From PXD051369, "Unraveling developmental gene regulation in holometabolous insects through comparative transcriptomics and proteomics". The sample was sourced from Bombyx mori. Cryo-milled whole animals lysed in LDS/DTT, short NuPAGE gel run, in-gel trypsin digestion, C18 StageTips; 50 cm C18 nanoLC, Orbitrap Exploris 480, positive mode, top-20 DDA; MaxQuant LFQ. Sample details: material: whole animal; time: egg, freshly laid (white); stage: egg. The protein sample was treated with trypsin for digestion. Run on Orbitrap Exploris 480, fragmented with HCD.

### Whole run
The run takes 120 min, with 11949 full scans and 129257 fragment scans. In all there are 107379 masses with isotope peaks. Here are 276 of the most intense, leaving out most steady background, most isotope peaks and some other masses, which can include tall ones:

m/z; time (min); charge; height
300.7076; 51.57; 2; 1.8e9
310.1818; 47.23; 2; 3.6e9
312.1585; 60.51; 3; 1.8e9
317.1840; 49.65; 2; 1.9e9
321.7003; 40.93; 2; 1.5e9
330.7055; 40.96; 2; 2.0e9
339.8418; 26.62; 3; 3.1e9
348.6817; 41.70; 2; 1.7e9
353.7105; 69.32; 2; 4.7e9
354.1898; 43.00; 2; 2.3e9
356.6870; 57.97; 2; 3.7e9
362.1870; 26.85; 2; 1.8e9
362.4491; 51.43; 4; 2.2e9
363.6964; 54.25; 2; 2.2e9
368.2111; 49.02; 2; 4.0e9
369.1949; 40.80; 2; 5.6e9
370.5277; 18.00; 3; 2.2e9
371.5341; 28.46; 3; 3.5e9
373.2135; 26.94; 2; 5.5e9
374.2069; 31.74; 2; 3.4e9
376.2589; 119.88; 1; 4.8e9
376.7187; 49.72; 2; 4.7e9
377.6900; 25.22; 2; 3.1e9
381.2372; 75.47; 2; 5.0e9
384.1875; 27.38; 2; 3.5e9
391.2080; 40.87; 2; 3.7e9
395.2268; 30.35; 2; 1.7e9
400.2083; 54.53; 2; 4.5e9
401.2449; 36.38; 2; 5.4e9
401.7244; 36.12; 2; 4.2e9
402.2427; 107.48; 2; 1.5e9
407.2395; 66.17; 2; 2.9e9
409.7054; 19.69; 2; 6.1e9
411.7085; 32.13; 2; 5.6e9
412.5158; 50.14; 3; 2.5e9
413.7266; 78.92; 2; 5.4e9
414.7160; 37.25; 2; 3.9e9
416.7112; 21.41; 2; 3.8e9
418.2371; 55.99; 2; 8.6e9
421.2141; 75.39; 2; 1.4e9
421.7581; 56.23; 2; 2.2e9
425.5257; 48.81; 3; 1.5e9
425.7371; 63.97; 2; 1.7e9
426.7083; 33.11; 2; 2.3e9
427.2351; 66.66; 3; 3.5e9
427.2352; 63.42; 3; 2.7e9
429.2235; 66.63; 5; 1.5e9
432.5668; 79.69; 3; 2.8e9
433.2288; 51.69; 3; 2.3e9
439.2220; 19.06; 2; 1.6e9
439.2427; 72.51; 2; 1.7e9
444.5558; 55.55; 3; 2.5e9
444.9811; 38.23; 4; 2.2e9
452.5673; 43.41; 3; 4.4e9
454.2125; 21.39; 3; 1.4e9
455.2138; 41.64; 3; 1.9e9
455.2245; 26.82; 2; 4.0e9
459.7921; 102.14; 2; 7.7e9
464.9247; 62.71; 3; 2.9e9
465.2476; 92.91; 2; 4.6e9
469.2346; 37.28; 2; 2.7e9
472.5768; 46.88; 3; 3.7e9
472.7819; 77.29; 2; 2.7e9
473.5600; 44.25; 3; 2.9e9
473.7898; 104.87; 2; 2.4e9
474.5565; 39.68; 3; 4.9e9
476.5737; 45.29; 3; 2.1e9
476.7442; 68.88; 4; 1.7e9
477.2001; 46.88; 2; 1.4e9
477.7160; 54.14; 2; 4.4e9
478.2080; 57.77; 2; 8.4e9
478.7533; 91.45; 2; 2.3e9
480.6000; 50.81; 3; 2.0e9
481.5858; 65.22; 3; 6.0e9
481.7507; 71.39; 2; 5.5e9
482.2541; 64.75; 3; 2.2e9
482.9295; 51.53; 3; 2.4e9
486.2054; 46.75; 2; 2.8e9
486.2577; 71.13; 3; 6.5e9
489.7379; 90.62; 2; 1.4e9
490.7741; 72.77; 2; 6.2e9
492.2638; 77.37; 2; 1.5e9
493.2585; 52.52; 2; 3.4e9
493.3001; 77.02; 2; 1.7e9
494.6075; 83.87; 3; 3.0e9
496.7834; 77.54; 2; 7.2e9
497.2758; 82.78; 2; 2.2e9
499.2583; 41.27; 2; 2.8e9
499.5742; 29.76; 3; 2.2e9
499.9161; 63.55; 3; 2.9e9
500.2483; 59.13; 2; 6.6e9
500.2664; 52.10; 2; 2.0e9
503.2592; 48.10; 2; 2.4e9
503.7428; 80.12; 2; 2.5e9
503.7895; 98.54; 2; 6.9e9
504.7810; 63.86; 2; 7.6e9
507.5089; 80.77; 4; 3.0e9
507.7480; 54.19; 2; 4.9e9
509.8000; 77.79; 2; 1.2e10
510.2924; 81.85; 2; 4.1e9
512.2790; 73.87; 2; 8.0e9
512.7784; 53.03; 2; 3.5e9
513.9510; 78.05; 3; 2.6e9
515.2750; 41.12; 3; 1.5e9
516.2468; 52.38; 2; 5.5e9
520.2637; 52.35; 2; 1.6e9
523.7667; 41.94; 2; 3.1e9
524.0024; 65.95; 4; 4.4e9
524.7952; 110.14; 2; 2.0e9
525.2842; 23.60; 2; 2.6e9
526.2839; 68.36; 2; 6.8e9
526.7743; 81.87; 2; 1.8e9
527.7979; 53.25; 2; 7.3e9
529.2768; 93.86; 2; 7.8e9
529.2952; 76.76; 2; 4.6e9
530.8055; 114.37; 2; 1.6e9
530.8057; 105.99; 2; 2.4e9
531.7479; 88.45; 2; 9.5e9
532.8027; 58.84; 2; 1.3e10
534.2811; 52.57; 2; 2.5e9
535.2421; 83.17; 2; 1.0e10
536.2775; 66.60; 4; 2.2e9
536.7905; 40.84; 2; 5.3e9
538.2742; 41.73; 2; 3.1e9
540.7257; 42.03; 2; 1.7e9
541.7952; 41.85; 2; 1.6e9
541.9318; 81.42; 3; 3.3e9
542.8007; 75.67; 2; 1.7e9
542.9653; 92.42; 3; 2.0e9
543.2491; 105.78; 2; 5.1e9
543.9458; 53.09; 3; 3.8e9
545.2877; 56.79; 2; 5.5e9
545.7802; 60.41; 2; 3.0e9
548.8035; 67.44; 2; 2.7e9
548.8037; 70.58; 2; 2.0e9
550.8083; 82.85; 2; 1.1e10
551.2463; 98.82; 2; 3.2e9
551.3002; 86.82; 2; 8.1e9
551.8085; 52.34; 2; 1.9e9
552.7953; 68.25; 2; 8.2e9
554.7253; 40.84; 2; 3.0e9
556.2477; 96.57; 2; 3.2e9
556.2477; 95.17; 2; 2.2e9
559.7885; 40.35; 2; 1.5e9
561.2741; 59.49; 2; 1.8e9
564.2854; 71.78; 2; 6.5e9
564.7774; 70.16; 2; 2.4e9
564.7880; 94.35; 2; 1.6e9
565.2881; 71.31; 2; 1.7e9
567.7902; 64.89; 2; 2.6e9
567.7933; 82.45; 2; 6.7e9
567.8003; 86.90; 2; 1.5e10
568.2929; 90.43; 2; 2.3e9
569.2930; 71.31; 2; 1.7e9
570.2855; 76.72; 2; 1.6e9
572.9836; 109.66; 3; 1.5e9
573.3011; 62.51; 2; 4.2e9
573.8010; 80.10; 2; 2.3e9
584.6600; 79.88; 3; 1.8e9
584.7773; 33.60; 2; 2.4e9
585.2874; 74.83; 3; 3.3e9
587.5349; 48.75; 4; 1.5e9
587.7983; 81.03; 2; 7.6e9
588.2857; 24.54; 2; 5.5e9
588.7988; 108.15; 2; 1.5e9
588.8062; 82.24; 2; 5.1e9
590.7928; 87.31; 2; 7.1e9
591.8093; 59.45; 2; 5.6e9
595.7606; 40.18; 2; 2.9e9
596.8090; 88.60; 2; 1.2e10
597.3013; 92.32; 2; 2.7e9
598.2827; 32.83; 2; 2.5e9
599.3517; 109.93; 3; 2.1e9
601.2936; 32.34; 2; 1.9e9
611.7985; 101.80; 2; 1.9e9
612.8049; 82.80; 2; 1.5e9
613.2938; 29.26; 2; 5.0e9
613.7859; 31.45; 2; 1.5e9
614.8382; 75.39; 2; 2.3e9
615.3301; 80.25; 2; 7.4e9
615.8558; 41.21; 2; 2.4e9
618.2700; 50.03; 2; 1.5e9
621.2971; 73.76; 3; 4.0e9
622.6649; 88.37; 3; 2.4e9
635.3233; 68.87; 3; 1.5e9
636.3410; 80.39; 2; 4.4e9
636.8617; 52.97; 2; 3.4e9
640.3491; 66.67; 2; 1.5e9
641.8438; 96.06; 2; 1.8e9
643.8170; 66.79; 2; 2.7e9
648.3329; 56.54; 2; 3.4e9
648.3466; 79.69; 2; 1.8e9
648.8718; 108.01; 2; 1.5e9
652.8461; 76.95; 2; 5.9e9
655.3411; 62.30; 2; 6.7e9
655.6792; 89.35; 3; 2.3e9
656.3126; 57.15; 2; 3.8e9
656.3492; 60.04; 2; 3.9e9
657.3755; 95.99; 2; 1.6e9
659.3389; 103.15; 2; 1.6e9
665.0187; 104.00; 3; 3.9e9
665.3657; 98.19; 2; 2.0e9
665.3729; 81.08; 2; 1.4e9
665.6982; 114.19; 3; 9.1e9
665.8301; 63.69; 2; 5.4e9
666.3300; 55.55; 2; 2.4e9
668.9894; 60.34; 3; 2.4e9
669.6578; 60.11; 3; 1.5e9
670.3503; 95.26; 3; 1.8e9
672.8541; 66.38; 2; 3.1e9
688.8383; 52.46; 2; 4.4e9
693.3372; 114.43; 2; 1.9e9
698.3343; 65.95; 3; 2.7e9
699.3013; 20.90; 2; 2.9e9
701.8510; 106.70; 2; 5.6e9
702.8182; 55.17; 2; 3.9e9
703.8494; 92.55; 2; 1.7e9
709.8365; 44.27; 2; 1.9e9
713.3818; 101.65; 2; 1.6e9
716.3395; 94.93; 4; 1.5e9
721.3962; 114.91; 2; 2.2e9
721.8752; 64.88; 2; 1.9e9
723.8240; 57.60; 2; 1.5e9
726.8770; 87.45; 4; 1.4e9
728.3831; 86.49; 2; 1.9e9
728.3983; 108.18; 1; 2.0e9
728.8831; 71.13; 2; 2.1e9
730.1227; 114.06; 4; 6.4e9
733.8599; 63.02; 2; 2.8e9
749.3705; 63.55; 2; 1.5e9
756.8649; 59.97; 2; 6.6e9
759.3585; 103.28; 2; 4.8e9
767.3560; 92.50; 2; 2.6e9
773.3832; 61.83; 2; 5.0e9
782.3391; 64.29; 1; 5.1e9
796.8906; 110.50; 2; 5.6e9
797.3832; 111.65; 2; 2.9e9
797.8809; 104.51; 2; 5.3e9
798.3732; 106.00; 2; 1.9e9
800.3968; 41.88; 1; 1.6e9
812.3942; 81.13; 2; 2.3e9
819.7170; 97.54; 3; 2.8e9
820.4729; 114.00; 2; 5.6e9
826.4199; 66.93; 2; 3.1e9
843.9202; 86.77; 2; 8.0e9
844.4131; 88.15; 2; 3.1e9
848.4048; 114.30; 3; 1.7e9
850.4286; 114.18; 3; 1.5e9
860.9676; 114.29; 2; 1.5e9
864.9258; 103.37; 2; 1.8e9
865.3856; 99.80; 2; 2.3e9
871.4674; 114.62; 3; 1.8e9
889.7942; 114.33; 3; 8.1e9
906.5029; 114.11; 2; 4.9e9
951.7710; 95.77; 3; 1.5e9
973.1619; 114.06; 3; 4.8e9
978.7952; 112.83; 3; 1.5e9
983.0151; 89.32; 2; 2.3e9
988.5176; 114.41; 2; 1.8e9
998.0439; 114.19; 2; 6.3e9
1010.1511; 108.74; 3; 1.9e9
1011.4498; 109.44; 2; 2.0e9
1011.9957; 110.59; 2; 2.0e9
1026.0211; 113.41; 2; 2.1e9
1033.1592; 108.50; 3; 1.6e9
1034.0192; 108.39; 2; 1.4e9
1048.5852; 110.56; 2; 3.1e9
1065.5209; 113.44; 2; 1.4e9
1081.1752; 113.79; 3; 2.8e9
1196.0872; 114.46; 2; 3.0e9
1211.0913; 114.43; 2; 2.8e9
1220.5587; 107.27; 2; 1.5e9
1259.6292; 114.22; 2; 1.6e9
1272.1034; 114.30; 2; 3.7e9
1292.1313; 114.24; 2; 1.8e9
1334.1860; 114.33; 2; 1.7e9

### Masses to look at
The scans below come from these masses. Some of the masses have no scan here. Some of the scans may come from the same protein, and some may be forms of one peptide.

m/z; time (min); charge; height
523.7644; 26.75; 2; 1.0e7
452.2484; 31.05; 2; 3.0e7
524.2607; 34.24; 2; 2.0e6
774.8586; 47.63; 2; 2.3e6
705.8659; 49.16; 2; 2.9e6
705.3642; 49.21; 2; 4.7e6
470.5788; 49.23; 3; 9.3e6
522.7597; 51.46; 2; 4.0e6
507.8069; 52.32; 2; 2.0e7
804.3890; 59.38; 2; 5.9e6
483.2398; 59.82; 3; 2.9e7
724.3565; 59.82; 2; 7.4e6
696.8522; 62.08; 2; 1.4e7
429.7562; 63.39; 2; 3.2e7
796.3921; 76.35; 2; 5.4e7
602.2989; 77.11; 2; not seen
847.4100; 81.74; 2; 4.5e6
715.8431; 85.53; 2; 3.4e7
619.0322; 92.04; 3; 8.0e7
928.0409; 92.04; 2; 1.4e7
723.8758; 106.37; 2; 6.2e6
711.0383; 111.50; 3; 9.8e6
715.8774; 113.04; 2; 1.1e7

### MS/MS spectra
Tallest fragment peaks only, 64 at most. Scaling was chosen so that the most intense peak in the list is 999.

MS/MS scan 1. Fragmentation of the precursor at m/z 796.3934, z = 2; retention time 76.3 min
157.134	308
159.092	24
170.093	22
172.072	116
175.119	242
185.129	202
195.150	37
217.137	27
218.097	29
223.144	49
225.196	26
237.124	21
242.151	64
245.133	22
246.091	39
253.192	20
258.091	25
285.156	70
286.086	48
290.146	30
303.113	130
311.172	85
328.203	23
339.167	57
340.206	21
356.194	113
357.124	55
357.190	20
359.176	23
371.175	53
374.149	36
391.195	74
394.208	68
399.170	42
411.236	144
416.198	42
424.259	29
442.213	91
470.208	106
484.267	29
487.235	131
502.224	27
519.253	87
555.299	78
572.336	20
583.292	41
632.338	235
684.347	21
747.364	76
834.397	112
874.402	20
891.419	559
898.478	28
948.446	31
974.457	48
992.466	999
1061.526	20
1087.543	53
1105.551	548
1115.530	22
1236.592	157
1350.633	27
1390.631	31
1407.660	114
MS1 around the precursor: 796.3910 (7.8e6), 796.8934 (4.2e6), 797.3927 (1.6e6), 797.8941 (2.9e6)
Proposed peptide: ALGNMLTGSDIQTDR
Assignment confidence: secure
Lower-ranked matches: none close
Assigned peaks:
157.134: a2
172.072: int GN
175.119: y1
185.129: b2
217.137: int ML-CO
218.097: int NM-CO
242.151: b3
245.133: int ML
246.091: int NM
285.156: int LGN
290.146: y2
303.113: int GNM
339.167: b4-NH3
356.194: b4
359.176: int NML
391.195: y3
416.198: int LGNM
470.208: b5-NH3
487.235: b5
502.224: y4-NH3
519.253: y4
583.292: b6-NH3
632.338: y5
684.347: b7-NH3
747.364: y6
834.397: y7
891.419: y8
974.457: y9-H2O
992.466: y9
1087.543: y10-H2O
1105.551: y10
1236.592: y11
1350.633: y12
1390.631: y13-NH3
1407.660: y13

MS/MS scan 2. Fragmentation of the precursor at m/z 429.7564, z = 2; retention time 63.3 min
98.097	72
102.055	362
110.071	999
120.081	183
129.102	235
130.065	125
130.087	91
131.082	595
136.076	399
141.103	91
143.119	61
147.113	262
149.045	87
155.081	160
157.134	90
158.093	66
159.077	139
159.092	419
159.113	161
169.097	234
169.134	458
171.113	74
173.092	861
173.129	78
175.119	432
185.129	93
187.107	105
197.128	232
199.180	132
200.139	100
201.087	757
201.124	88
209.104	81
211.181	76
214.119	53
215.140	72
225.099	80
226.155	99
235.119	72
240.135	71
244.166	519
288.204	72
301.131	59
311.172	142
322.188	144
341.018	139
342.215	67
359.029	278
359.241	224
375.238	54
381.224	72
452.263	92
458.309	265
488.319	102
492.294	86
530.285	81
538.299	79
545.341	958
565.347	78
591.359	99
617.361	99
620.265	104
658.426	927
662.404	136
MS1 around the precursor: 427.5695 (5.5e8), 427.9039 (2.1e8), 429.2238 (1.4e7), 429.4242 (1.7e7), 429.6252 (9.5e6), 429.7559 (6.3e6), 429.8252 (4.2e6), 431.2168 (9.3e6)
Proposed peptide: AELSVALR
Assignment confidence: secure
Lower-ranked matches: none close
Assigned peaks:
102.055: imm. E
158.093: y1-NH3
173.092: a2
175.119: y1
201.087: b2
288.204: y2
342.215: y3-NH3
359.241: y3
458.309: y4
545.341: y5
658.426: y6

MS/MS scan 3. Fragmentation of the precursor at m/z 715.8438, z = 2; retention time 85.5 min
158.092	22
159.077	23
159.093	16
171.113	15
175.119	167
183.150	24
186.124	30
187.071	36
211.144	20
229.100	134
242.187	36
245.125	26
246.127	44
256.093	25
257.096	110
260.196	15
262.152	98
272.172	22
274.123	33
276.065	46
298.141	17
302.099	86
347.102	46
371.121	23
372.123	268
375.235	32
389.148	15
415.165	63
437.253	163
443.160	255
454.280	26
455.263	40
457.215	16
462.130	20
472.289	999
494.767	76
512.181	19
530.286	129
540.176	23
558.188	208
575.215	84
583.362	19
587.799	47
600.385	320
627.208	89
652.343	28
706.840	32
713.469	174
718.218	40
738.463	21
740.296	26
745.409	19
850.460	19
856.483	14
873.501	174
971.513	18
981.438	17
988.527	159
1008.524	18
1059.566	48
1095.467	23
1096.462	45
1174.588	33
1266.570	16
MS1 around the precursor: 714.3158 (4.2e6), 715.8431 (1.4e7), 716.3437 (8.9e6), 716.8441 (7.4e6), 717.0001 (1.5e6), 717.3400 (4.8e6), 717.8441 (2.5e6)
Proposed peptide: C[Pyro-carbamidomethyl]LDADC[Carbamidomethyl]LKPISR
Assignment confidence: favoured
Lower-ranked matches: none close
Assigned peaks:
158.092: y1-NH3
159.077: int DA-CO
175.119: y1
183.150: int PI-CO
187.071: int DA
211.144: int PI
229.100: a2
242.187: int LK
245.125: y2-NH3
246.127: int C[Carbamidomethyl]L-CO
257.096: b2
262.152: y2
274.123: int C[Carbamidomethyl]L
276.065: int DC[Carbamidomethyl]
302.099: int DAD
347.102: int ADC[Carbamidomethyl]
372.123: b3
375.235: y3
389.148: int DC[Carbamidomethyl]L
415.165: a4
437.253: y7 2+
443.160: b4
454.280: y4-H2O
455.263: y4-NH3
462.130: int DADC[Carbamidomethyl]
472.289: y4
494.767: y8 2+
530.286: y9 2+
540.176: b5-H2O
558.188: b5
583.362: y5-NH3
587.799: y10 2+
600.385: y5
706.840: prec-H2O 2+
713.469: y6
718.218: b6
873.501: y7
988.527: y8
1059.566: y9
1174.588: y10

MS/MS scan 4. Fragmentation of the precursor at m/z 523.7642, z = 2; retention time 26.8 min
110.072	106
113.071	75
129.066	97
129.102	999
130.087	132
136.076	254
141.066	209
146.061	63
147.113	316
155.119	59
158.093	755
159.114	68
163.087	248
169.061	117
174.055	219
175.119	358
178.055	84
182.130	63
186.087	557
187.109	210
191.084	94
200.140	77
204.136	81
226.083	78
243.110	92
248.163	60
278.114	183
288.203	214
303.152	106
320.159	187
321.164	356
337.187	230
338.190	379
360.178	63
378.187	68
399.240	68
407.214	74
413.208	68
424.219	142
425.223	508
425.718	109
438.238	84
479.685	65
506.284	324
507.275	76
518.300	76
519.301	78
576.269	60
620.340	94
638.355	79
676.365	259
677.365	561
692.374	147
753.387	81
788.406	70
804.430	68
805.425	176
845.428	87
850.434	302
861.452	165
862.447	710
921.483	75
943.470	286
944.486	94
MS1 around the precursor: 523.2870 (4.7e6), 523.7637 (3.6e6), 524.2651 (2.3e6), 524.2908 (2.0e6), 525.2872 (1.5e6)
Proposed peptide: NAGQGTTELR
Assignment confidence: secure
Lower-ranked matches: none close
Assigned peaks:
158.093: a2
169.061: b2-NH3
175.119: y1
186.087: b2
226.083: b3-NH3
243.110: b3
288.203: y2
399.240: y3-H2O
518.300: y4
676.365: y6
804.430: y7
861.452: y8

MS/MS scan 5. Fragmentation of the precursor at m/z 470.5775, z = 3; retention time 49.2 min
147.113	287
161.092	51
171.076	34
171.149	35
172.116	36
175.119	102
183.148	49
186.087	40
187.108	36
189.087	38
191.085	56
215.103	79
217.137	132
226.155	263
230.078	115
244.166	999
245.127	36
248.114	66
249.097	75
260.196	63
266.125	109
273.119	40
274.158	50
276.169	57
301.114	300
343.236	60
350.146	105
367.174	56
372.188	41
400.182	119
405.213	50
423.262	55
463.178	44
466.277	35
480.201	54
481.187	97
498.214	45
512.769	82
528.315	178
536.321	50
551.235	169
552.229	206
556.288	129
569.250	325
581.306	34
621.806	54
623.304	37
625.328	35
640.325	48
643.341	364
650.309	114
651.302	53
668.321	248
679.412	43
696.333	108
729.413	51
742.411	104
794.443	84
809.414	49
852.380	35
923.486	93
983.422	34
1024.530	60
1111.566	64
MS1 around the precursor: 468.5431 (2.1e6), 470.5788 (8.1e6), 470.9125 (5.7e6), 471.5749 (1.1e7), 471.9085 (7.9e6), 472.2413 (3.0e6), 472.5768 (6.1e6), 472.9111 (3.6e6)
Proposed peptide: QHTMAVVDGGAVPK
Assignment confidence: secure
Lower-ranked matches: none close
Assigned peaks:
147.113: y1
186.087: int GGA
187.108: int VD-CO
215.103: int VD
226.155: y2-H2O
230.078: int DGG
244.166: y2
248.114: b2-H2O
249.097: b2-NH3
266.125: b2
301.114: int DGGA
343.236: y3
350.146: b3-NH3
367.174: b3
480.201: b4-H2O
481.187: b4-NH3
498.214: b4
528.315: y6
551.235: b5-H2O
552.229: b5-NH3
569.250: b5
623.304: b13-H2O 2+
625.328: y7-H2O
640.325: a6
643.341: y7
650.309: b6-H2O
668.321: b6
742.411: y8

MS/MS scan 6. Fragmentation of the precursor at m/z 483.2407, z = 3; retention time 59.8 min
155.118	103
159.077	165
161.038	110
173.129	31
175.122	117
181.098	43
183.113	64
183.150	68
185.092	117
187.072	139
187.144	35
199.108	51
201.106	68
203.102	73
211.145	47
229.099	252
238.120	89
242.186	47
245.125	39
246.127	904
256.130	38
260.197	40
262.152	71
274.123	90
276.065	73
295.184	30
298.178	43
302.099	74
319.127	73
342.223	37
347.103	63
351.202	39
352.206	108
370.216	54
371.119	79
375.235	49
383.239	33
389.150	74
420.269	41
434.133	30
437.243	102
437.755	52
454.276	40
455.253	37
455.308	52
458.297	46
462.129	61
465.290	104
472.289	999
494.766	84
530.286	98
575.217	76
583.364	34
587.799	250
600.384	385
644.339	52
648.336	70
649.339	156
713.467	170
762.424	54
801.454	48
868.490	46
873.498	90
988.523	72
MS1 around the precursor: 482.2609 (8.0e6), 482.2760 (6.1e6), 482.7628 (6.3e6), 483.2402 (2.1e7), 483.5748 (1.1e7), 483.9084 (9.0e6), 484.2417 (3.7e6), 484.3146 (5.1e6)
Proposed peptide: C[Carbamidomethyl]LDADC[Carbamidomethyl]LKPISR
Assignment confidence: secure
Lower-ranked matches: none close
Assigned peaks:
159.077: int DA-CO
175.122: y1
183.150: int PI-CO
187.072: int DA
211.145: int PI
242.186: int LK
245.125: y2-NH3
246.127: a2
262.152: y2
274.123: b2
276.065: int DC[Carbamidomethyl]
298.178: int PIS
302.099: int DAD
347.103: int ADC[Carbamidomethyl]
375.235: y3
389.150: b3
454.276: y4-H2O
462.129: int DADC[Carbamidomethyl]
472.289: y4
494.766: y8 2+
530.286: y9 2+
575.217: b5
583.364: y5-NH3
587.799: y10 2+
600.384: y5
644.339: y11 2+
713.467: y6
873.498: y7
988.523: y8

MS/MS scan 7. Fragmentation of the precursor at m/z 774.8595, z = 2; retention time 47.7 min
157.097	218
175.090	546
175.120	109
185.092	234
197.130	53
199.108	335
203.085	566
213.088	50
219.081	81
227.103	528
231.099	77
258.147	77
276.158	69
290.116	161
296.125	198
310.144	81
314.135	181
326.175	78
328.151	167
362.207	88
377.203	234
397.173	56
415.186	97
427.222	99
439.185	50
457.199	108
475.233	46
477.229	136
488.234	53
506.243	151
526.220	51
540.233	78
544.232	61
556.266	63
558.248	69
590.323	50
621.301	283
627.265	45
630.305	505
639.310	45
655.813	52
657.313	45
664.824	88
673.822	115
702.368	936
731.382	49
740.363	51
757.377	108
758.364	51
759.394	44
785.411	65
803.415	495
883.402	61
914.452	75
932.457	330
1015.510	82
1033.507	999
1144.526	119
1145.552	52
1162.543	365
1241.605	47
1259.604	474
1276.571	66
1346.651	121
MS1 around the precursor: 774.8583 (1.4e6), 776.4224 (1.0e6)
Proposed peptide: AMSPETETPVETEK
Assignment confidence: secure
Lower-ranked matches: none close
Assigned peaks:
157.097: int SP-CO
175.090: a2
185.092: int SP
197.130: int PV
199.108: int TP
203.085: b2
213.088: int ET-H2O
219.081: int MS
227.103: int PE
231.099: int ET
258.147: y2-H2O
276.158: y2
290.116: b3
296.125: int SPE-H2O
314.135: int SPE
328.151: int PET
377.203: y3
415.186: int SPET
427.222: int ETPV
488.234: y4-H2O
506.243: y4
621.301: y11-H2O 2+
630.305: y11 2+
664.824: y12-H2O 2+
673.822: y12 2+
702.368: y6
785.411: y7-H2O
803.415: y7
914.452: y8-H2O
932.457: y8
1033.507: y9
1144.526: y10-H2O
1162.543: y10
1241.605: y11-H2O
1259.604: y11
1346.651: y12

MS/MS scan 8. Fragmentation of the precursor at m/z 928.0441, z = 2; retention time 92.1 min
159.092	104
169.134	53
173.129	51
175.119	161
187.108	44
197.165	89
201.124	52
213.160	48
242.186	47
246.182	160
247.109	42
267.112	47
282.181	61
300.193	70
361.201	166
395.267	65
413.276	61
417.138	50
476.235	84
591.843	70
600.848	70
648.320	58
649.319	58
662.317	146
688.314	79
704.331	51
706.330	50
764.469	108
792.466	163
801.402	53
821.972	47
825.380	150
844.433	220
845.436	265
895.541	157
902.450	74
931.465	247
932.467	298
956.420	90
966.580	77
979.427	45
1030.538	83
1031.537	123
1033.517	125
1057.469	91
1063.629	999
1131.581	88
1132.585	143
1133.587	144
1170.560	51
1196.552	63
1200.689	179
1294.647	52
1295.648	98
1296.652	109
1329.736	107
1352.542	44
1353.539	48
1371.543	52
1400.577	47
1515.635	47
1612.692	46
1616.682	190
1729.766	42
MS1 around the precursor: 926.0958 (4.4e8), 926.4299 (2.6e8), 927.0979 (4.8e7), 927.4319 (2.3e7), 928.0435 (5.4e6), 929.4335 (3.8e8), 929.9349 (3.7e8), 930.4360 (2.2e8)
Proposed peptide: LVSLLEHPAPAVATPALR
Assignment confidence: secure
Lower-ranked matches: none close
Assigned peaks:
175.119: y1
213.160: b2
282.181: b3-H2O
300.193: b3
395.267: b4-H2O
413.276: b4
591.843: y12-H2O 2+
600.848: y12 2+
764.469: a7
792.466: b7
821.972: y16 2+
895.541: y9
966.580: y10
1063.629: y11
1200.689: y12
1329.736: y13

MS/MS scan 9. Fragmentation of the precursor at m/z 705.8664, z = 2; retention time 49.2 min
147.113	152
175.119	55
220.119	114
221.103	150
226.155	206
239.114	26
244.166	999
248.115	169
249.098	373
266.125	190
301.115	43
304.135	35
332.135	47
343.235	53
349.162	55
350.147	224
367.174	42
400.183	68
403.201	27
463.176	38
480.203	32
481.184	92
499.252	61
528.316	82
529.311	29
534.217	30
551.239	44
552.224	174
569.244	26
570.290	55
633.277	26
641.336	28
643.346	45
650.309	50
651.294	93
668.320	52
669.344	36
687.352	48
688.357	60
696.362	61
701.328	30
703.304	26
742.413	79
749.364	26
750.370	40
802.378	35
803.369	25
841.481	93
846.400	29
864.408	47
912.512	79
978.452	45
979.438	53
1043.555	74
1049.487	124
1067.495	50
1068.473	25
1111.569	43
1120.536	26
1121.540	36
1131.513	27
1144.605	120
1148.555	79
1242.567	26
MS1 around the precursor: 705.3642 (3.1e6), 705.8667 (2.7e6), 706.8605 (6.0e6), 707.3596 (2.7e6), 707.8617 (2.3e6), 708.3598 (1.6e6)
Proposed peptide: QHTMAVVDGGAVPK as its M+1 isotope
Assignment confidence: secure
Lower-ranked matches: none close
Assigned peaks:
147.113: y1
221.103: int HT-H2O
226.155: y2-H2O
239.114: int HT
244.166: y2
248.115: b2-H2O
249.098: b2-NH3
266.125: b2
301.115: int DGGA
304.135: int TMA
343.235: y3
349.162: b3-H2O
350.147: b3-NH3
367.174: b3
403.201: int TMAV
480.203: b4-H2O
481.184: b4-NH3
528.316: y6
551.239: b5-H2O
552.224: b5-NH3
641.336: y13 2+
643.346: y7
650.309: b6-H2O
651.294: b6-NH3
668.320: b6
696.362: prec-H2O 2+
742.413: y8
750.370: b7-NH3
841.481: y9
864.408: b8-H2O
912.512: y10
978.452: b10-H2O
979.438: b10-NH3
1043.555: y11
1049.487: b11-H2O
1067.495: b11
1144.605: y12
1148.555: b12-H2O

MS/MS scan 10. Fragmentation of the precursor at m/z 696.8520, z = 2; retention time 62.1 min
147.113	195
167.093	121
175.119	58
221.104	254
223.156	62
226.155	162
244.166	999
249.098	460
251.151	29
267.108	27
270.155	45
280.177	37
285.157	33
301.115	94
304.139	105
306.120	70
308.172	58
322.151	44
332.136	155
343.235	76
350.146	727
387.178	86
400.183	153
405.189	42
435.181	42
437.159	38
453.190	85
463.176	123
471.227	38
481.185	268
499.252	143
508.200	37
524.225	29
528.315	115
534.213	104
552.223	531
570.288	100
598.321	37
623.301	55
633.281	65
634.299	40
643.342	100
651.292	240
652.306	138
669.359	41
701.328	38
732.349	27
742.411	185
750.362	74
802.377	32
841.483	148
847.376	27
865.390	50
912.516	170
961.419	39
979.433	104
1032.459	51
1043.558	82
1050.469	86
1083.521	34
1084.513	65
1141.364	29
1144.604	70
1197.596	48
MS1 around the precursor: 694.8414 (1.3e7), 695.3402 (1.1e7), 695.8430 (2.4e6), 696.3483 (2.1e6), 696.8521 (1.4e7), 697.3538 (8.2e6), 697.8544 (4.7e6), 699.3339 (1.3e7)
Against scan 5, this peptide measures about 17.02 Da lighter. Shared peaks include scan 5's y1, y2, y3, y6, y7 and y8. Moved by the same mass: that scan's b2 to 249.098, b3 to 350.146, b4 to 481.185, b5 to 552.223, b6 to 651.292.
Proposed peptide: [Gln->pyro-Glu]-QHTMAVVDGGAVPK
Assignment confidence: secure
Lower-ranked matches: none close
Assigned peaks:
147.113: y1
221.104: a2
226.155: y2-H2O
244.166: y2
249.098: b2
285.157: int GGAV
301.115: int DGGA
322.151: a3
332.136: b3-H2O
343.235: y3
350.146: b3
453.190: a4
463.176: b4-H2O
481.185: b4
528.315: y6
534.213: b5-H2O
552.223: b5
623.301: a6
633.281: b6-H2O
643.342: y7
651.292: b6
732.349: b7-H2O
742.411: y8
750.362: b7
841.483: y9
847.376: b8-H2O
865.390: b8
912.516: y10
961.419: b10-H2O
979.433: b10
1032.459: b11-H2O
1043.558: y11
1050.469: b11
1144.604: y12

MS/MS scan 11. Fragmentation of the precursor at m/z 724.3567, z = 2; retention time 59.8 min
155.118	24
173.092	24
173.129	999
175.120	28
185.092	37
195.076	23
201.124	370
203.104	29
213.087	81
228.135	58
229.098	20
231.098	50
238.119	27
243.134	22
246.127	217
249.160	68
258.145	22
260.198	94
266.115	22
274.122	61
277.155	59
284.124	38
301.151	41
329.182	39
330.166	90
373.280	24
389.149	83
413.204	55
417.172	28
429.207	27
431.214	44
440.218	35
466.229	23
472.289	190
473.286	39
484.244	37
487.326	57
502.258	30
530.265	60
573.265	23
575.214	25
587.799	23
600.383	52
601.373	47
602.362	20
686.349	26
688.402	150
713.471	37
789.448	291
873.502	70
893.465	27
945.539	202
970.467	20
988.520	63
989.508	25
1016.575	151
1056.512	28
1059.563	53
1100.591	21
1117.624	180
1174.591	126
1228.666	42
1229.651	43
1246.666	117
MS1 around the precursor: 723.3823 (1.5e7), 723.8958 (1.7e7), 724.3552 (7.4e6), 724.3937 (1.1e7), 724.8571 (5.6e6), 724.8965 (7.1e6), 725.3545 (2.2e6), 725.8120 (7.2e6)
The same neutral mass as scan 6, in a different charge state and at about the same time. Shared peaks include that scan's b5, y1, y4, y5, y6, y7, y8 and y10 2+.
Proposed peptide: C[Carbamidomethyl]LDADC[Carbamidomethyl]LKPISR
Assignment confidence: secure
Lower-ranked matches: none close
Assigned peaks:
175.120: y1
246.127: a2
274.122: b2
389.149: b3
472.289: y4
575.214: b5
587.799: y10 2+
600.383: y5
713.471: y6
873.502: y7
988.520: y8
1059.563: y9
1174.591: y10

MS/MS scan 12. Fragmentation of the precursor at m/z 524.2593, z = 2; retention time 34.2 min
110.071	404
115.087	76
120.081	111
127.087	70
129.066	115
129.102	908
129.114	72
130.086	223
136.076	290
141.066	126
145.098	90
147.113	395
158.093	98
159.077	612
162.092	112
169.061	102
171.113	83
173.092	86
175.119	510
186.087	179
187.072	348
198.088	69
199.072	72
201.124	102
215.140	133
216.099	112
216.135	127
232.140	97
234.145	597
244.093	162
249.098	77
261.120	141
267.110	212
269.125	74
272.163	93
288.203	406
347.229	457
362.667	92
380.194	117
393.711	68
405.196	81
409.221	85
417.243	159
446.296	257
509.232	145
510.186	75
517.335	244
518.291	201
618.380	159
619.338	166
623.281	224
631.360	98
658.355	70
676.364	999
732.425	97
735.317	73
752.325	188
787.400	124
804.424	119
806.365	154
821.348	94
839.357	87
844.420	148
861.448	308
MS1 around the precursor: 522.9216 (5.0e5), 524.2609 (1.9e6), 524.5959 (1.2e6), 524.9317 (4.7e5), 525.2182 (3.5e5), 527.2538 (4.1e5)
Compared with scan 4, the neutral mass is about 0.99 Da heavier. The peaks in common include scan 4's y1, y2, y4, y6, y7 and y8. Shifted by that mass: scan 4's b2 to 187.072, b3 to 244.093.
Proposed peptide: N[Deamidated]AGQGTTELR
Assignment confidence: secure
Lower-ranked matches: none close
Assigned peaks:
129.114: imm. R
158.093: y1-NH3
159.077: a2
169.061: b2-H2O
175.119: y1
187.072: b2
216.099: a3
244.093: b3
288.203: y2
393.711: y7-H2O 2+
417.243: y3
518.291: y4
619.338: y5
658.355: y6-H2O
676.364: y6
787.400: y7-NH3
804.424: y7
844.420: y8-NH3
861.448: y8

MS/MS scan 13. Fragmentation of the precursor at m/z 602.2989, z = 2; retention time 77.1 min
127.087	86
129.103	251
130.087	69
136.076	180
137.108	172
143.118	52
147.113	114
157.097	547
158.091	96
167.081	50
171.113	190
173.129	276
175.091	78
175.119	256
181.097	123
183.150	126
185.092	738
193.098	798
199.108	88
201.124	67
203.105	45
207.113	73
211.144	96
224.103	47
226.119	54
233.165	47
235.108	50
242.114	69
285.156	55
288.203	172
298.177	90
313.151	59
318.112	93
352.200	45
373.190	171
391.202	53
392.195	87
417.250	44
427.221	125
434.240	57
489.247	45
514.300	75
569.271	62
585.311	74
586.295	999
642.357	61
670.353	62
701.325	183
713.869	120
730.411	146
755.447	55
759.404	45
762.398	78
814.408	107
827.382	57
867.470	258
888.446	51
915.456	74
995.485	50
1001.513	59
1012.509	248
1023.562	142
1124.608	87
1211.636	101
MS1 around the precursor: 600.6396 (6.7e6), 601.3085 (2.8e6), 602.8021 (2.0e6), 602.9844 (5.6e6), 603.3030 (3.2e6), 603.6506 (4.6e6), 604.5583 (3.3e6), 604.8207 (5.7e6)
Proposed peptide: AMDMIQPELR
Assignment confidence: probable
Lower-ranked matches: none close
Assigned peaks:
158.091: y1-NH3
175.091: a2
175.119: y1
288.203: y2
318.112: b3
417.250: y3
514.300: y4
642.357: y5
755.447: y6
1001.513: y8

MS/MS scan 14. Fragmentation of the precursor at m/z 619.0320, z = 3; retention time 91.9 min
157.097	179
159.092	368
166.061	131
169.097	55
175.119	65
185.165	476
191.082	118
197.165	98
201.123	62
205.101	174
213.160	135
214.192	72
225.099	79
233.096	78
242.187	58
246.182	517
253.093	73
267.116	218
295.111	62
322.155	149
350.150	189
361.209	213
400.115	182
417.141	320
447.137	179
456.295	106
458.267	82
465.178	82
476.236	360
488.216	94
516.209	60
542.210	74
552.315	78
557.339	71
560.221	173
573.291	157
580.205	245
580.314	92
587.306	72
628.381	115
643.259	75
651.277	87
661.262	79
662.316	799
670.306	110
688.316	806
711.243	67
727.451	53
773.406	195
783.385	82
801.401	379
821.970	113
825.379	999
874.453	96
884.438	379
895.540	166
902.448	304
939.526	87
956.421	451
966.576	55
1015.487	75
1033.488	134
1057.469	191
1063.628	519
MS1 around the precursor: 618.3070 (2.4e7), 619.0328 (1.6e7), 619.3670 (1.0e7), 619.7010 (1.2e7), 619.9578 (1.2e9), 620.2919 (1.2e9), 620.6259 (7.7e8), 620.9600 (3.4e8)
Same neutral mass as scan 8, at another charge and at about the same time. Recurring here: scan 8's b2, y1, y9, y10, y11 and y16 2+.
Proposed peptide: LVSLLEHPAPAVATPALR
Assignment confidence: secure
Lower-ranked matches: none close
Assigned peaks:
175.119: y1
185.165: a2
213.160: b2
456.295: y4
557.339: y5
628.381: y6
727.451: y7
821.970: y16 2+
895.540: y9
966.576: y10
1063.628: y11
Probably co-isolated: KITDDDLTMYWDDVK [z=3] - b2 242.187, y2 246.182, y3 361.209, y4 476.236, b5 573.291, y5 662.316, b6 688.316, b7 801.401, y6 825.379, b8 902.448, y7 956.421, b9 1033.488, y8 1057.469

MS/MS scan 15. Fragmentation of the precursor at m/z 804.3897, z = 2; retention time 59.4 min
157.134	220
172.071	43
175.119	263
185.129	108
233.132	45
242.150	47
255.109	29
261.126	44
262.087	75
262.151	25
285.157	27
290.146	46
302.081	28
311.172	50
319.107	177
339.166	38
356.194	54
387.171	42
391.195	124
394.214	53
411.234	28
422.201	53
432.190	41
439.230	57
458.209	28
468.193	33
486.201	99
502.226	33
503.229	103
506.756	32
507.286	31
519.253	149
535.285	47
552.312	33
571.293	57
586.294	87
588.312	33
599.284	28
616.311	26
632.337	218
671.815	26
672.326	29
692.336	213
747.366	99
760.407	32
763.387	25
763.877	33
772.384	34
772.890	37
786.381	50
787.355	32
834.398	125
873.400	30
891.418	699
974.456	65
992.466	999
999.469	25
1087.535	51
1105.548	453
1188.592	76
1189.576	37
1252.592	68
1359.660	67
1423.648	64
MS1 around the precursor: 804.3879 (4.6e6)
Compared with scan 1, the neutral mass is about 15.99 Da heavier. The peaks in common include that scan's y3, y4, y5, y6, y7, y8, y9 and y10. Shifted by that mass: that scan's b5 to 503.229, y11 to 1252.592, y13 to 1423.648.
Proposed peptide: ALGNM[Oxidation]LTGSDIQTDR
Assignment confidence: secure
Lower-ranked matches: none close
Assigned peaks:
157.134: a2
172.071: int GN
175.119: y1
185.129: b2
233.132: int M[Oxidation]L-CO
242.150: b3
261.126: int M[Oxidation]L
262.087: int NM[Oxidation]
285.157: int LGN
290.146: y2
319.107: int GNM[Oxidation]
339.166: b4-NH3
356.194: b4
391.195: y3
432.190: int LGNM[Oxidation]
439.230: b5-CH4SO
486.201: b5-NH3
502.226: y4-NH3
503.229: b5
519.253: y4
552.312: b6-CH4SO
599.284: b6-NH3
616.311: b6
632.337: y5
747.366: y6
834.398: y7
873.400: y8-H2O
891.418: y8
974.456: y9-H2O
992.466: y9
1087.535: y10-H2O
1105.548: y10
1188.592: y11-CH4SO
1252.592: y11
1359.660: y13-CH4SO
1423.648: y13

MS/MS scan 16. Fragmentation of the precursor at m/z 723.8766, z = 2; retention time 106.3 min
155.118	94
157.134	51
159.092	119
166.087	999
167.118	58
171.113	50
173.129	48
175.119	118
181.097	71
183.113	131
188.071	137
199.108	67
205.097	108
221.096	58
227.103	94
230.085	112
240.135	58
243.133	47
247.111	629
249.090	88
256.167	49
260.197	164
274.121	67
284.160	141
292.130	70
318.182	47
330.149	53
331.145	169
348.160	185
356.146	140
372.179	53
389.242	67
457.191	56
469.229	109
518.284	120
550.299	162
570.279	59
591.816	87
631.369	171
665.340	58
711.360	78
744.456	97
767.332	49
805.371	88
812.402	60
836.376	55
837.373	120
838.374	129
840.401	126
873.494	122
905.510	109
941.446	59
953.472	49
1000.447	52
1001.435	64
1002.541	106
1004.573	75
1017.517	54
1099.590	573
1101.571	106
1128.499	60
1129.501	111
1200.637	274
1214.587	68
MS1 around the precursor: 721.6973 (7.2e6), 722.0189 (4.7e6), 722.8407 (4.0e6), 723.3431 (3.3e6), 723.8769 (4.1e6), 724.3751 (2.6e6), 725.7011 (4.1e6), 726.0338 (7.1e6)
Proposed peptide: VM[Oxidation]TPEEILEELK
Assignment confidence: secure
Lower-ranked matches: none close
Assigned peaks:
183.113: b2-CH4SO
247.111: b2
260.197: y2
284.160: b3-CH4SO
330.149: b3-H2O
348.160: b3
356.146: int PEE
372.179: int EEI
389.242: y3
457.191: int TPEE
469.229: int PEEI
518.284: y4
550.299: y9 2+
591.816: y10-H2O 2+
631.369: y5
665.340: y11-H2O 2+
711.360: int PEEILE
744.456: y6
873.494: y7
1002.541: y8
1099.590: y9
1200.637: y10

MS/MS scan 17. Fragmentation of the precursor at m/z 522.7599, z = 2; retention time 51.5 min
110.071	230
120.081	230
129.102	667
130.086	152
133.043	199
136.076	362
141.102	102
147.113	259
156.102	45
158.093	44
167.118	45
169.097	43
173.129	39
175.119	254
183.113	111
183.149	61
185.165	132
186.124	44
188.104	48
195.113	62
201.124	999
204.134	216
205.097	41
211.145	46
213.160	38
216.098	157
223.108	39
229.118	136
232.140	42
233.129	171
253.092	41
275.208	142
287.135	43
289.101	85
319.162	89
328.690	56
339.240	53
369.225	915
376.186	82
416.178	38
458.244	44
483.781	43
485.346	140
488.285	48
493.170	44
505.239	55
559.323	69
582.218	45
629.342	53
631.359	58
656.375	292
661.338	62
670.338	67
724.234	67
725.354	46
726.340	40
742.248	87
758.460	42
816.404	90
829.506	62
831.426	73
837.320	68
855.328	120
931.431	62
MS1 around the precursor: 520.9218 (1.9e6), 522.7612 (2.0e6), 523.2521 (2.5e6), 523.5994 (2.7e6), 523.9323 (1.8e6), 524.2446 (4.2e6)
Proposed peptide: LDC[Carbamidomethyl]PAALER
Assignment confidence: secure
Lower-ranked matches: none close
Assigned peaks:
133.043: imm. C(cam)
158.093: y1-NH3
175.119: y1
201.124: a2
229.118: b2
287.135: y2-NH3
328.690: y6 2+
488.285: y4
559.323: y5
656.375: y6
816.404: y7
931.431: y8

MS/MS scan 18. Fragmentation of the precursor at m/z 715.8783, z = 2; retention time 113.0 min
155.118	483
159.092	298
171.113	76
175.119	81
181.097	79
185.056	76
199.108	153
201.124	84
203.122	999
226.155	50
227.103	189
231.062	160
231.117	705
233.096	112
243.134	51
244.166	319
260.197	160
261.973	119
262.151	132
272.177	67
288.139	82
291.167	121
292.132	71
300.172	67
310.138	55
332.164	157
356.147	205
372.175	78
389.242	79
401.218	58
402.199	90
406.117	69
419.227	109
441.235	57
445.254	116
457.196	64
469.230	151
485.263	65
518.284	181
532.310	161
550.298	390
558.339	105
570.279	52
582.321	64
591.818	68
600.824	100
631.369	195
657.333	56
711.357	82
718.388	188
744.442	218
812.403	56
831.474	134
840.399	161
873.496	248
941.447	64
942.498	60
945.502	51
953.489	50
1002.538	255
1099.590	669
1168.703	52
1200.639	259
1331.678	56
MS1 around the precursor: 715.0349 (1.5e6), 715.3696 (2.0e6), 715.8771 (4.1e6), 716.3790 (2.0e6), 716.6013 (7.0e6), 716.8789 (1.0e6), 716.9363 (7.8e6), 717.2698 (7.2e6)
Relative to scan 16, this peptide measures about 16.00 Da lighter. The peaks in common include scan 16's y3, y4, y5, y7, y8, y9, y9 2+ and y10. Shifted by that mass: that scan's b2 to 231.117, b3 to 332.164.
Proposed peptide: VMTPEEILEELK
Assignment confidence: secure
Lower-ranked matches: none close
Assigned peaks:
171.113: int TP-CO
181.097: int TP-H2O
199.108: int TP
203.122: a2
227.103: int PE
231.117: b2
233.096: int MT
243.134: int EI
260.197: y2
332.164: b3
356.147: int PEE
372.175: int EEI
389.242: y3
457.196: int TPEE
469.230: int PEEI
485.263: int EEIL
518.284: y4
550.298: y9 2+
591.818: y10-H2O 2+
600.824: y10 2+
631.369: y5
657.333: y11-H2O 2+
711.357: int PEEILE
873.496: y7
1002.538: y8
1099.590: y9
1200.639: y10
1331.678: y11

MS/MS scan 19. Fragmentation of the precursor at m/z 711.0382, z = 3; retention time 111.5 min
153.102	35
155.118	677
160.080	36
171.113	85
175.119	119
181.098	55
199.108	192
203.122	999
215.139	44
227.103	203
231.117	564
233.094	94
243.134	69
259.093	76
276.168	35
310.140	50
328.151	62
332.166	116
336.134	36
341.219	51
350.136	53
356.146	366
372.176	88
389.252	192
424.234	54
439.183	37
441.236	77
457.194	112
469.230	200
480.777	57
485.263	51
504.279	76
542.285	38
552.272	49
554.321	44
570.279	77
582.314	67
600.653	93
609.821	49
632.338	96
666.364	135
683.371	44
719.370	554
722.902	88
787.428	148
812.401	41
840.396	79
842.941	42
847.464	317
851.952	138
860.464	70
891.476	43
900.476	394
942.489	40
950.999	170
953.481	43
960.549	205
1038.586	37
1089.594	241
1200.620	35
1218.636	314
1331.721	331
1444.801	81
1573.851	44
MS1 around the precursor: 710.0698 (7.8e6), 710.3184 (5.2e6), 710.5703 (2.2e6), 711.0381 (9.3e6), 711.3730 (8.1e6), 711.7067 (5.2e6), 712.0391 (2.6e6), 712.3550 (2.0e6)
Compared with scan 18, this peptide measures about 700.35 Da heavier. Recurring here: that scan's b2 and b3. Shifted by that mass: scan 18's y2 to 960.549 (y8 here), y3 to 1089.594 (y9 here), y4 to 1218.636 (y10 here), y5 to 1331.721 (y11 here), y7 to 1573.851 (y13 here).
Proposed peptide: VMTPEEILEELKSQDLTR
Assignment confidence: secure
Lower-ranked matches: none close
Assigned peaks:
171.113: int TP-CO
175.119: y1
181.098: int TP-H2O
199.108: int TP
203.122: a2
215.139: int LT
227.103: int PE
231.117: b2
233.094: int MT
243.134: int EI
259.093: int EE
276.168: y2
310.140: int TPE-H2O
328.151: int TPE
332.166: b3
356.146: int PEE
372.176: int EEI
389.252: y3
424.234: y7 2+
457.194: int TPEE
469.230: int PEEI
480.777: y8 2+
485.263: int EEIL
504.279: y4
582.314: int PEEIL
600.653: y15 3+
609.821: y10 2+
632.338: y5
666.364: y11 2+
719.370: y6
722.902: y12 2+
787.428: y13 2+
842.941: y14-H2O 2+
847.464: y7
851.952: y14 2+
891.476: y15-H2O 2+
900.476: y15 2+
942.489: y16-NH3 2+
950.999: y16 2+
960.549: y8
1089.594: y9
1200.620: y10-H2O
1218.636: y10
1331.721: y11
1444.801: y12
1573.851: y13

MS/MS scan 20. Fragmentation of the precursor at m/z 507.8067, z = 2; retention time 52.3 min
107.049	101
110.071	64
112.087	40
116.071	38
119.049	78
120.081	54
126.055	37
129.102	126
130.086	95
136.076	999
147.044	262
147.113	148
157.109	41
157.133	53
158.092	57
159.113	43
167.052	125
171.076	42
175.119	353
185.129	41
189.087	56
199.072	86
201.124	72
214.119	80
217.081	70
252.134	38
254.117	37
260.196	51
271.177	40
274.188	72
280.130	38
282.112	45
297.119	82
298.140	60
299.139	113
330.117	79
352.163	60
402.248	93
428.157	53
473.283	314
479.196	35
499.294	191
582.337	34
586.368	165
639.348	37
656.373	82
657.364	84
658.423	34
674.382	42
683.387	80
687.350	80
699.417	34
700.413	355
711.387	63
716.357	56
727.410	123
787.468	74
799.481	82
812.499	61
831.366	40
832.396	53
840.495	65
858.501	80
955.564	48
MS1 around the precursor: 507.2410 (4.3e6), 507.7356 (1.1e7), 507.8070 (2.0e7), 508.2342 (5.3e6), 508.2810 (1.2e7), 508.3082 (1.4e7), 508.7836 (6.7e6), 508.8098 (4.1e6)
Proposed peptide: RAELSVALR
Assignment confidence: secure
Lower-ranked matches: none close
Assigned peaks:
112.087: imm. R-NH3
157.109: y1-H2O
158.092: y1-NH3
175.119: y1
271.177: y2-NH3
499.294: prec-NH3 2+
639.348: b6-NH3
656.373: b6
658.423: y6
699.417: a7
727.410: b7
787.468: y7
812.499: a8
840.495: b8
858.501: y8
Probably co-isolated: ESVNLAQVR [z=2] - b2 217.081, y2 274.188, y3 402.248, y4 473.283, y5 586.368, y6 700.413, y7 799.481

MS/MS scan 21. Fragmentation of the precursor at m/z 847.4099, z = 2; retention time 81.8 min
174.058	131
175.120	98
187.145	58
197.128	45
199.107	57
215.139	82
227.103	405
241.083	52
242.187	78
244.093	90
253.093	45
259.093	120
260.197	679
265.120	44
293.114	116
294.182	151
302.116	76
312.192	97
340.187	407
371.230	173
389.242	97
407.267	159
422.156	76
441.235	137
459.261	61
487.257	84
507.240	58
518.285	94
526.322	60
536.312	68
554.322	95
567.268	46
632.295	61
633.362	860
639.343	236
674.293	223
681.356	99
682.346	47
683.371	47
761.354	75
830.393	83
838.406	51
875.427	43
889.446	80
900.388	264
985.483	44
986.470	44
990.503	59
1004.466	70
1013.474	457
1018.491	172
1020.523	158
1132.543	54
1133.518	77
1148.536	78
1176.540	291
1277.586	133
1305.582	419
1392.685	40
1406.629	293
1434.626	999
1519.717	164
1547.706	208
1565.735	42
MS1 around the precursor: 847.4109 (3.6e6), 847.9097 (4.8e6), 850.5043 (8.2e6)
Proposed peptide: [Acetyl]-MQDTRPELYEEIK
Assignment confidence: secure
Lower-ranked matches: none close
Assigned peaks:
174.058: b1
199.107: int PE-CO
227.103: int PE
241.083: int EE-H2O
242.187: y2-H2O
244.093: int QD
259.093: int EE
260.197: y2
265.120: int YE-CO
293.114: int YE
302.116: b2
340.187: int PEL
371.230: y3-H2O
389.242: y3
422.156: int YEE
507.240: b8 2+
518.285: y4
632.295: int PELYE
639.343: y10 2+
674.293: b5
681.356: y5
838.406: prec-H2O 2+
900.388: b7
985.483: a8
1013.474: b8
1020.523: y8
1148.536: a9
1176.540: b9
1277.586: a10
1305.582: b10
1392.685: y11
1406.629: a11
1434.626: b11
1519.717: a12
1547.706: b12

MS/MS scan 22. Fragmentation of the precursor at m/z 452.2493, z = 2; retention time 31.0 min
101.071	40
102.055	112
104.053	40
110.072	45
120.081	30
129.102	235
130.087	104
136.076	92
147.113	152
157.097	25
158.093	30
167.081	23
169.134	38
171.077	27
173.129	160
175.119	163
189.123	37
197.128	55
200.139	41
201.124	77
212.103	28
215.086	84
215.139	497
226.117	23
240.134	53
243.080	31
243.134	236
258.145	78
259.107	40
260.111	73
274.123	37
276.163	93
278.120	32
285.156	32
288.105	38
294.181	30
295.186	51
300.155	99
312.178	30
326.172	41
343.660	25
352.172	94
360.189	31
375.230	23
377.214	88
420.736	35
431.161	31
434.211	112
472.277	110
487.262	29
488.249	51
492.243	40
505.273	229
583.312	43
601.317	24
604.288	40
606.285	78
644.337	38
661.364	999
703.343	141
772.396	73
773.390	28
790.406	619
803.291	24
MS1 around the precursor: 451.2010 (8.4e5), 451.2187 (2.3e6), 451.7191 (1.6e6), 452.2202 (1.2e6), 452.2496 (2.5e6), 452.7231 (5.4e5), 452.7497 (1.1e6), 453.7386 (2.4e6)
Proposed peptide: IEGVQTTR
Assignment confidence: secure
Lower-ranked matches: none close
Assigned peaks:
101.071: imm. Q
102.055: imm. E
129.102: int GV-CO
157.097: int GV
158.093: y1-NH3
175.119: y1
215.139: a2
243.134: b2
285.156: int GVQ
300.155: b3
360.189: y3-NH3
377.214: y3
487.262: y4-H2O
488.249: y4-NH3
505.273: y4
644.337: y6-NH3
661.364: y6
772.396: y7-H2O
790.406: y7

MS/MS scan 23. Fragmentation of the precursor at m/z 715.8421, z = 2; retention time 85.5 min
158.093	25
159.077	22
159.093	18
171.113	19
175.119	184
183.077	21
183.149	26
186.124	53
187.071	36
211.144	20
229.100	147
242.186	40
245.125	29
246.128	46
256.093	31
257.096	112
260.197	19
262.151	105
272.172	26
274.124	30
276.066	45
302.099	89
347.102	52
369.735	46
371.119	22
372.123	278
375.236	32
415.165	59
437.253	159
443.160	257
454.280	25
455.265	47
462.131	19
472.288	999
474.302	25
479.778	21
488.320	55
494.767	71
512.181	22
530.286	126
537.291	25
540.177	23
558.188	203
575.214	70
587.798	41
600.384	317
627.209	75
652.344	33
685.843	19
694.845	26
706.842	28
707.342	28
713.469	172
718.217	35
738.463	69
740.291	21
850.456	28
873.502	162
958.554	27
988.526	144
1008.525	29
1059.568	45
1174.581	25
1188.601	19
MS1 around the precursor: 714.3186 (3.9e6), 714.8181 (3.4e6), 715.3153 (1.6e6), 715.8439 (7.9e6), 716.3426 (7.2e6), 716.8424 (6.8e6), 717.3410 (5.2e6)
Relative to scan 11, this peptide measures about 17.03 Da lighter. The peaks in common include that scan's y4, y5, y6, y7, y8, y9, y10 and y10 2+. Moved by the same mass: that scan's b2 to 257.096, b3 to 372.123, b5 to 558.188.
Proposed peptide: C[Pyro-carbamidomethyl]LDADC[Carbamidomethyl]LKPISR
Assignment confidence: favoured
Lower-ranked matches: none close
Assigned peaks:
158.093: y1-NH3
159.077: int DA-CO
175.119: y1
183.149: int PI-CO
187.071: int DA
211.144: int PI
229.100: a2
242.186: int LK
245.125: y2-NH3
246.128: int C[Carbamidomethyl]L-CO
257.096: b2
262.151: y2
274.124: int C[Carbamidomethyl]L
276.066: int DC[Carbamidomethyl]
302.099: int DAD
347.102: int ADC[Carbamidomethyl]
372.123: b3
375.236: y3
415.165: a4
437.253: y7 2+
443.160: b4
454.280: y4-H2O
455.265: y4-NH3
462.131: int DADC[Carbamidomethyl]
472.288: y4
494.767: y8 2+
530.286: y9 2+
540.177: b5-H2O
558.188: b5
587.798: y10 2+
600.384: y5
706.842: prec-H2O 2+
707.342: prec-H2O 2+ isotope
713.469: y6
718.217: b6
873.502: y7
988.526: y8
1059.568: y9
1174.581: y10

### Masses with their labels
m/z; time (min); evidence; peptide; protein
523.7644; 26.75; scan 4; NAGQGTTELR; Importin subunit alpha (A0A8R1WMV6)
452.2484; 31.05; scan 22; IEGVQTTR; Importin subunit alpha (A0A8R1WMV6)
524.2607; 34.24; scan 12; N[Deamidated]AGQGTTELR; Importin subunit alpha (A0A8R1WMV6)
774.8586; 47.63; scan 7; AMSPETETPVETEK; Importin subunit alpha (A0A8R1WMV6)
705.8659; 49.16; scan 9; QHTMAVVDGGAVPK as its M+1 isotope; Importin subunit alpha (A0A8R1WMV6)
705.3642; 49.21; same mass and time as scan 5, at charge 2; QHTMAVVDGGAVPK; Importin subunit alpha (A0A8R1WMV6)
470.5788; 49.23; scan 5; QHTMAVVDGGAVPK; Importin subunit alpha (A0A8R1WMV6)
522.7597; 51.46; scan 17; LDC[Carbamidomethyl]PAALER; Vacuolar protein sorting-associated protein 28 homolog (A0A8R2M4U0)
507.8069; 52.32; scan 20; RAELSVALR; Importin subunit alpha (A0A8R1WMV6)
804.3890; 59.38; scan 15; ALGNM[Oxidation]LTGSDIQTDR; Importin subunit alpha (A0A8R1WMV6)
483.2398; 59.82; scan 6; C[Carbamidomethyl]LDADC[Carbamidomethyl]LKPISR; Importin subunit alpha (A0A8R1WMV6)
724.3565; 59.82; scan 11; C[Carbamidomethyl]LDADC[Carbamidomethyl]LKPISR; Importin subunit alpha (A0A8R1WMV6)
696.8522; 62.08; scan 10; [Gln->pyro-Glu]-QHTMAVVDGGAVPK; Importin subunit alpha (A0A8R1WMV6)
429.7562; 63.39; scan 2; AELSVALR; Importin subunit alpha (A0A8R1WMV6)
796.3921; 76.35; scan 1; ALGNMLTGSDIQTDR; Importin subunit alpha (A0A8R1WMV6)
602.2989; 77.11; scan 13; AMDMIQPELR; Vacuolar protein sorting-associated protein 28 homolog (A0A8R2M4U0)
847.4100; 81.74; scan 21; [Acetyl]-MQDTRPELYEEIK; Vacuolar protein sorting-associated protein 28 homolog (A0A8R2M4U0)
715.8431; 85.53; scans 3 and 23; C[Pyro-carbamidomethyl]LDADC[Carbamidomethyl]LKPISR (uncertain); Importin subunit alpha (A0A8R1WMV6), if the peptide is right
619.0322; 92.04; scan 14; LVSLLEHPAPAVATPALR; Importin subunit alpha (A0A8R1WMV6)
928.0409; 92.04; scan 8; LVSLLEHPAPAVATPALR; Importin subunit alpha (A0A8R1WMV6)
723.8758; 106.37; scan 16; VM[Oxidation]TPEEILEELK; Importin subunit alpha (A0A8R1WMV6)
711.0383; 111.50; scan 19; VMTPEEILEELKSQDLTR; Importin subunit alpha (A0A8R1WMV6)
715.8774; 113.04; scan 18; VMTPEEILEELK; Importin subunit alpha (A0A8R1WMV6)

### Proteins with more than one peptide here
- Scans 1, 2, 4, 5, 6, 7, 8, 9, 10, 11, 12, 14, 15, 16, 18, 19, 20 and 22: 11 peptides of Importin subunit alpha (101747136, A0A8R1WMV6). These scans cover residues 13-22, 25-33, 46-77, 138-151, 266-273 and 279-323 of its 504 residues. Scans 3 and 23 may belong here too.
- Scans 13, 17 and 21: 3 peptides of Vacuolar protein sorting-associated protein 28 homolog (A0A8R2M4U0). These scans cover residues 1-13, 89-97 and 137-146 of its 210 residues.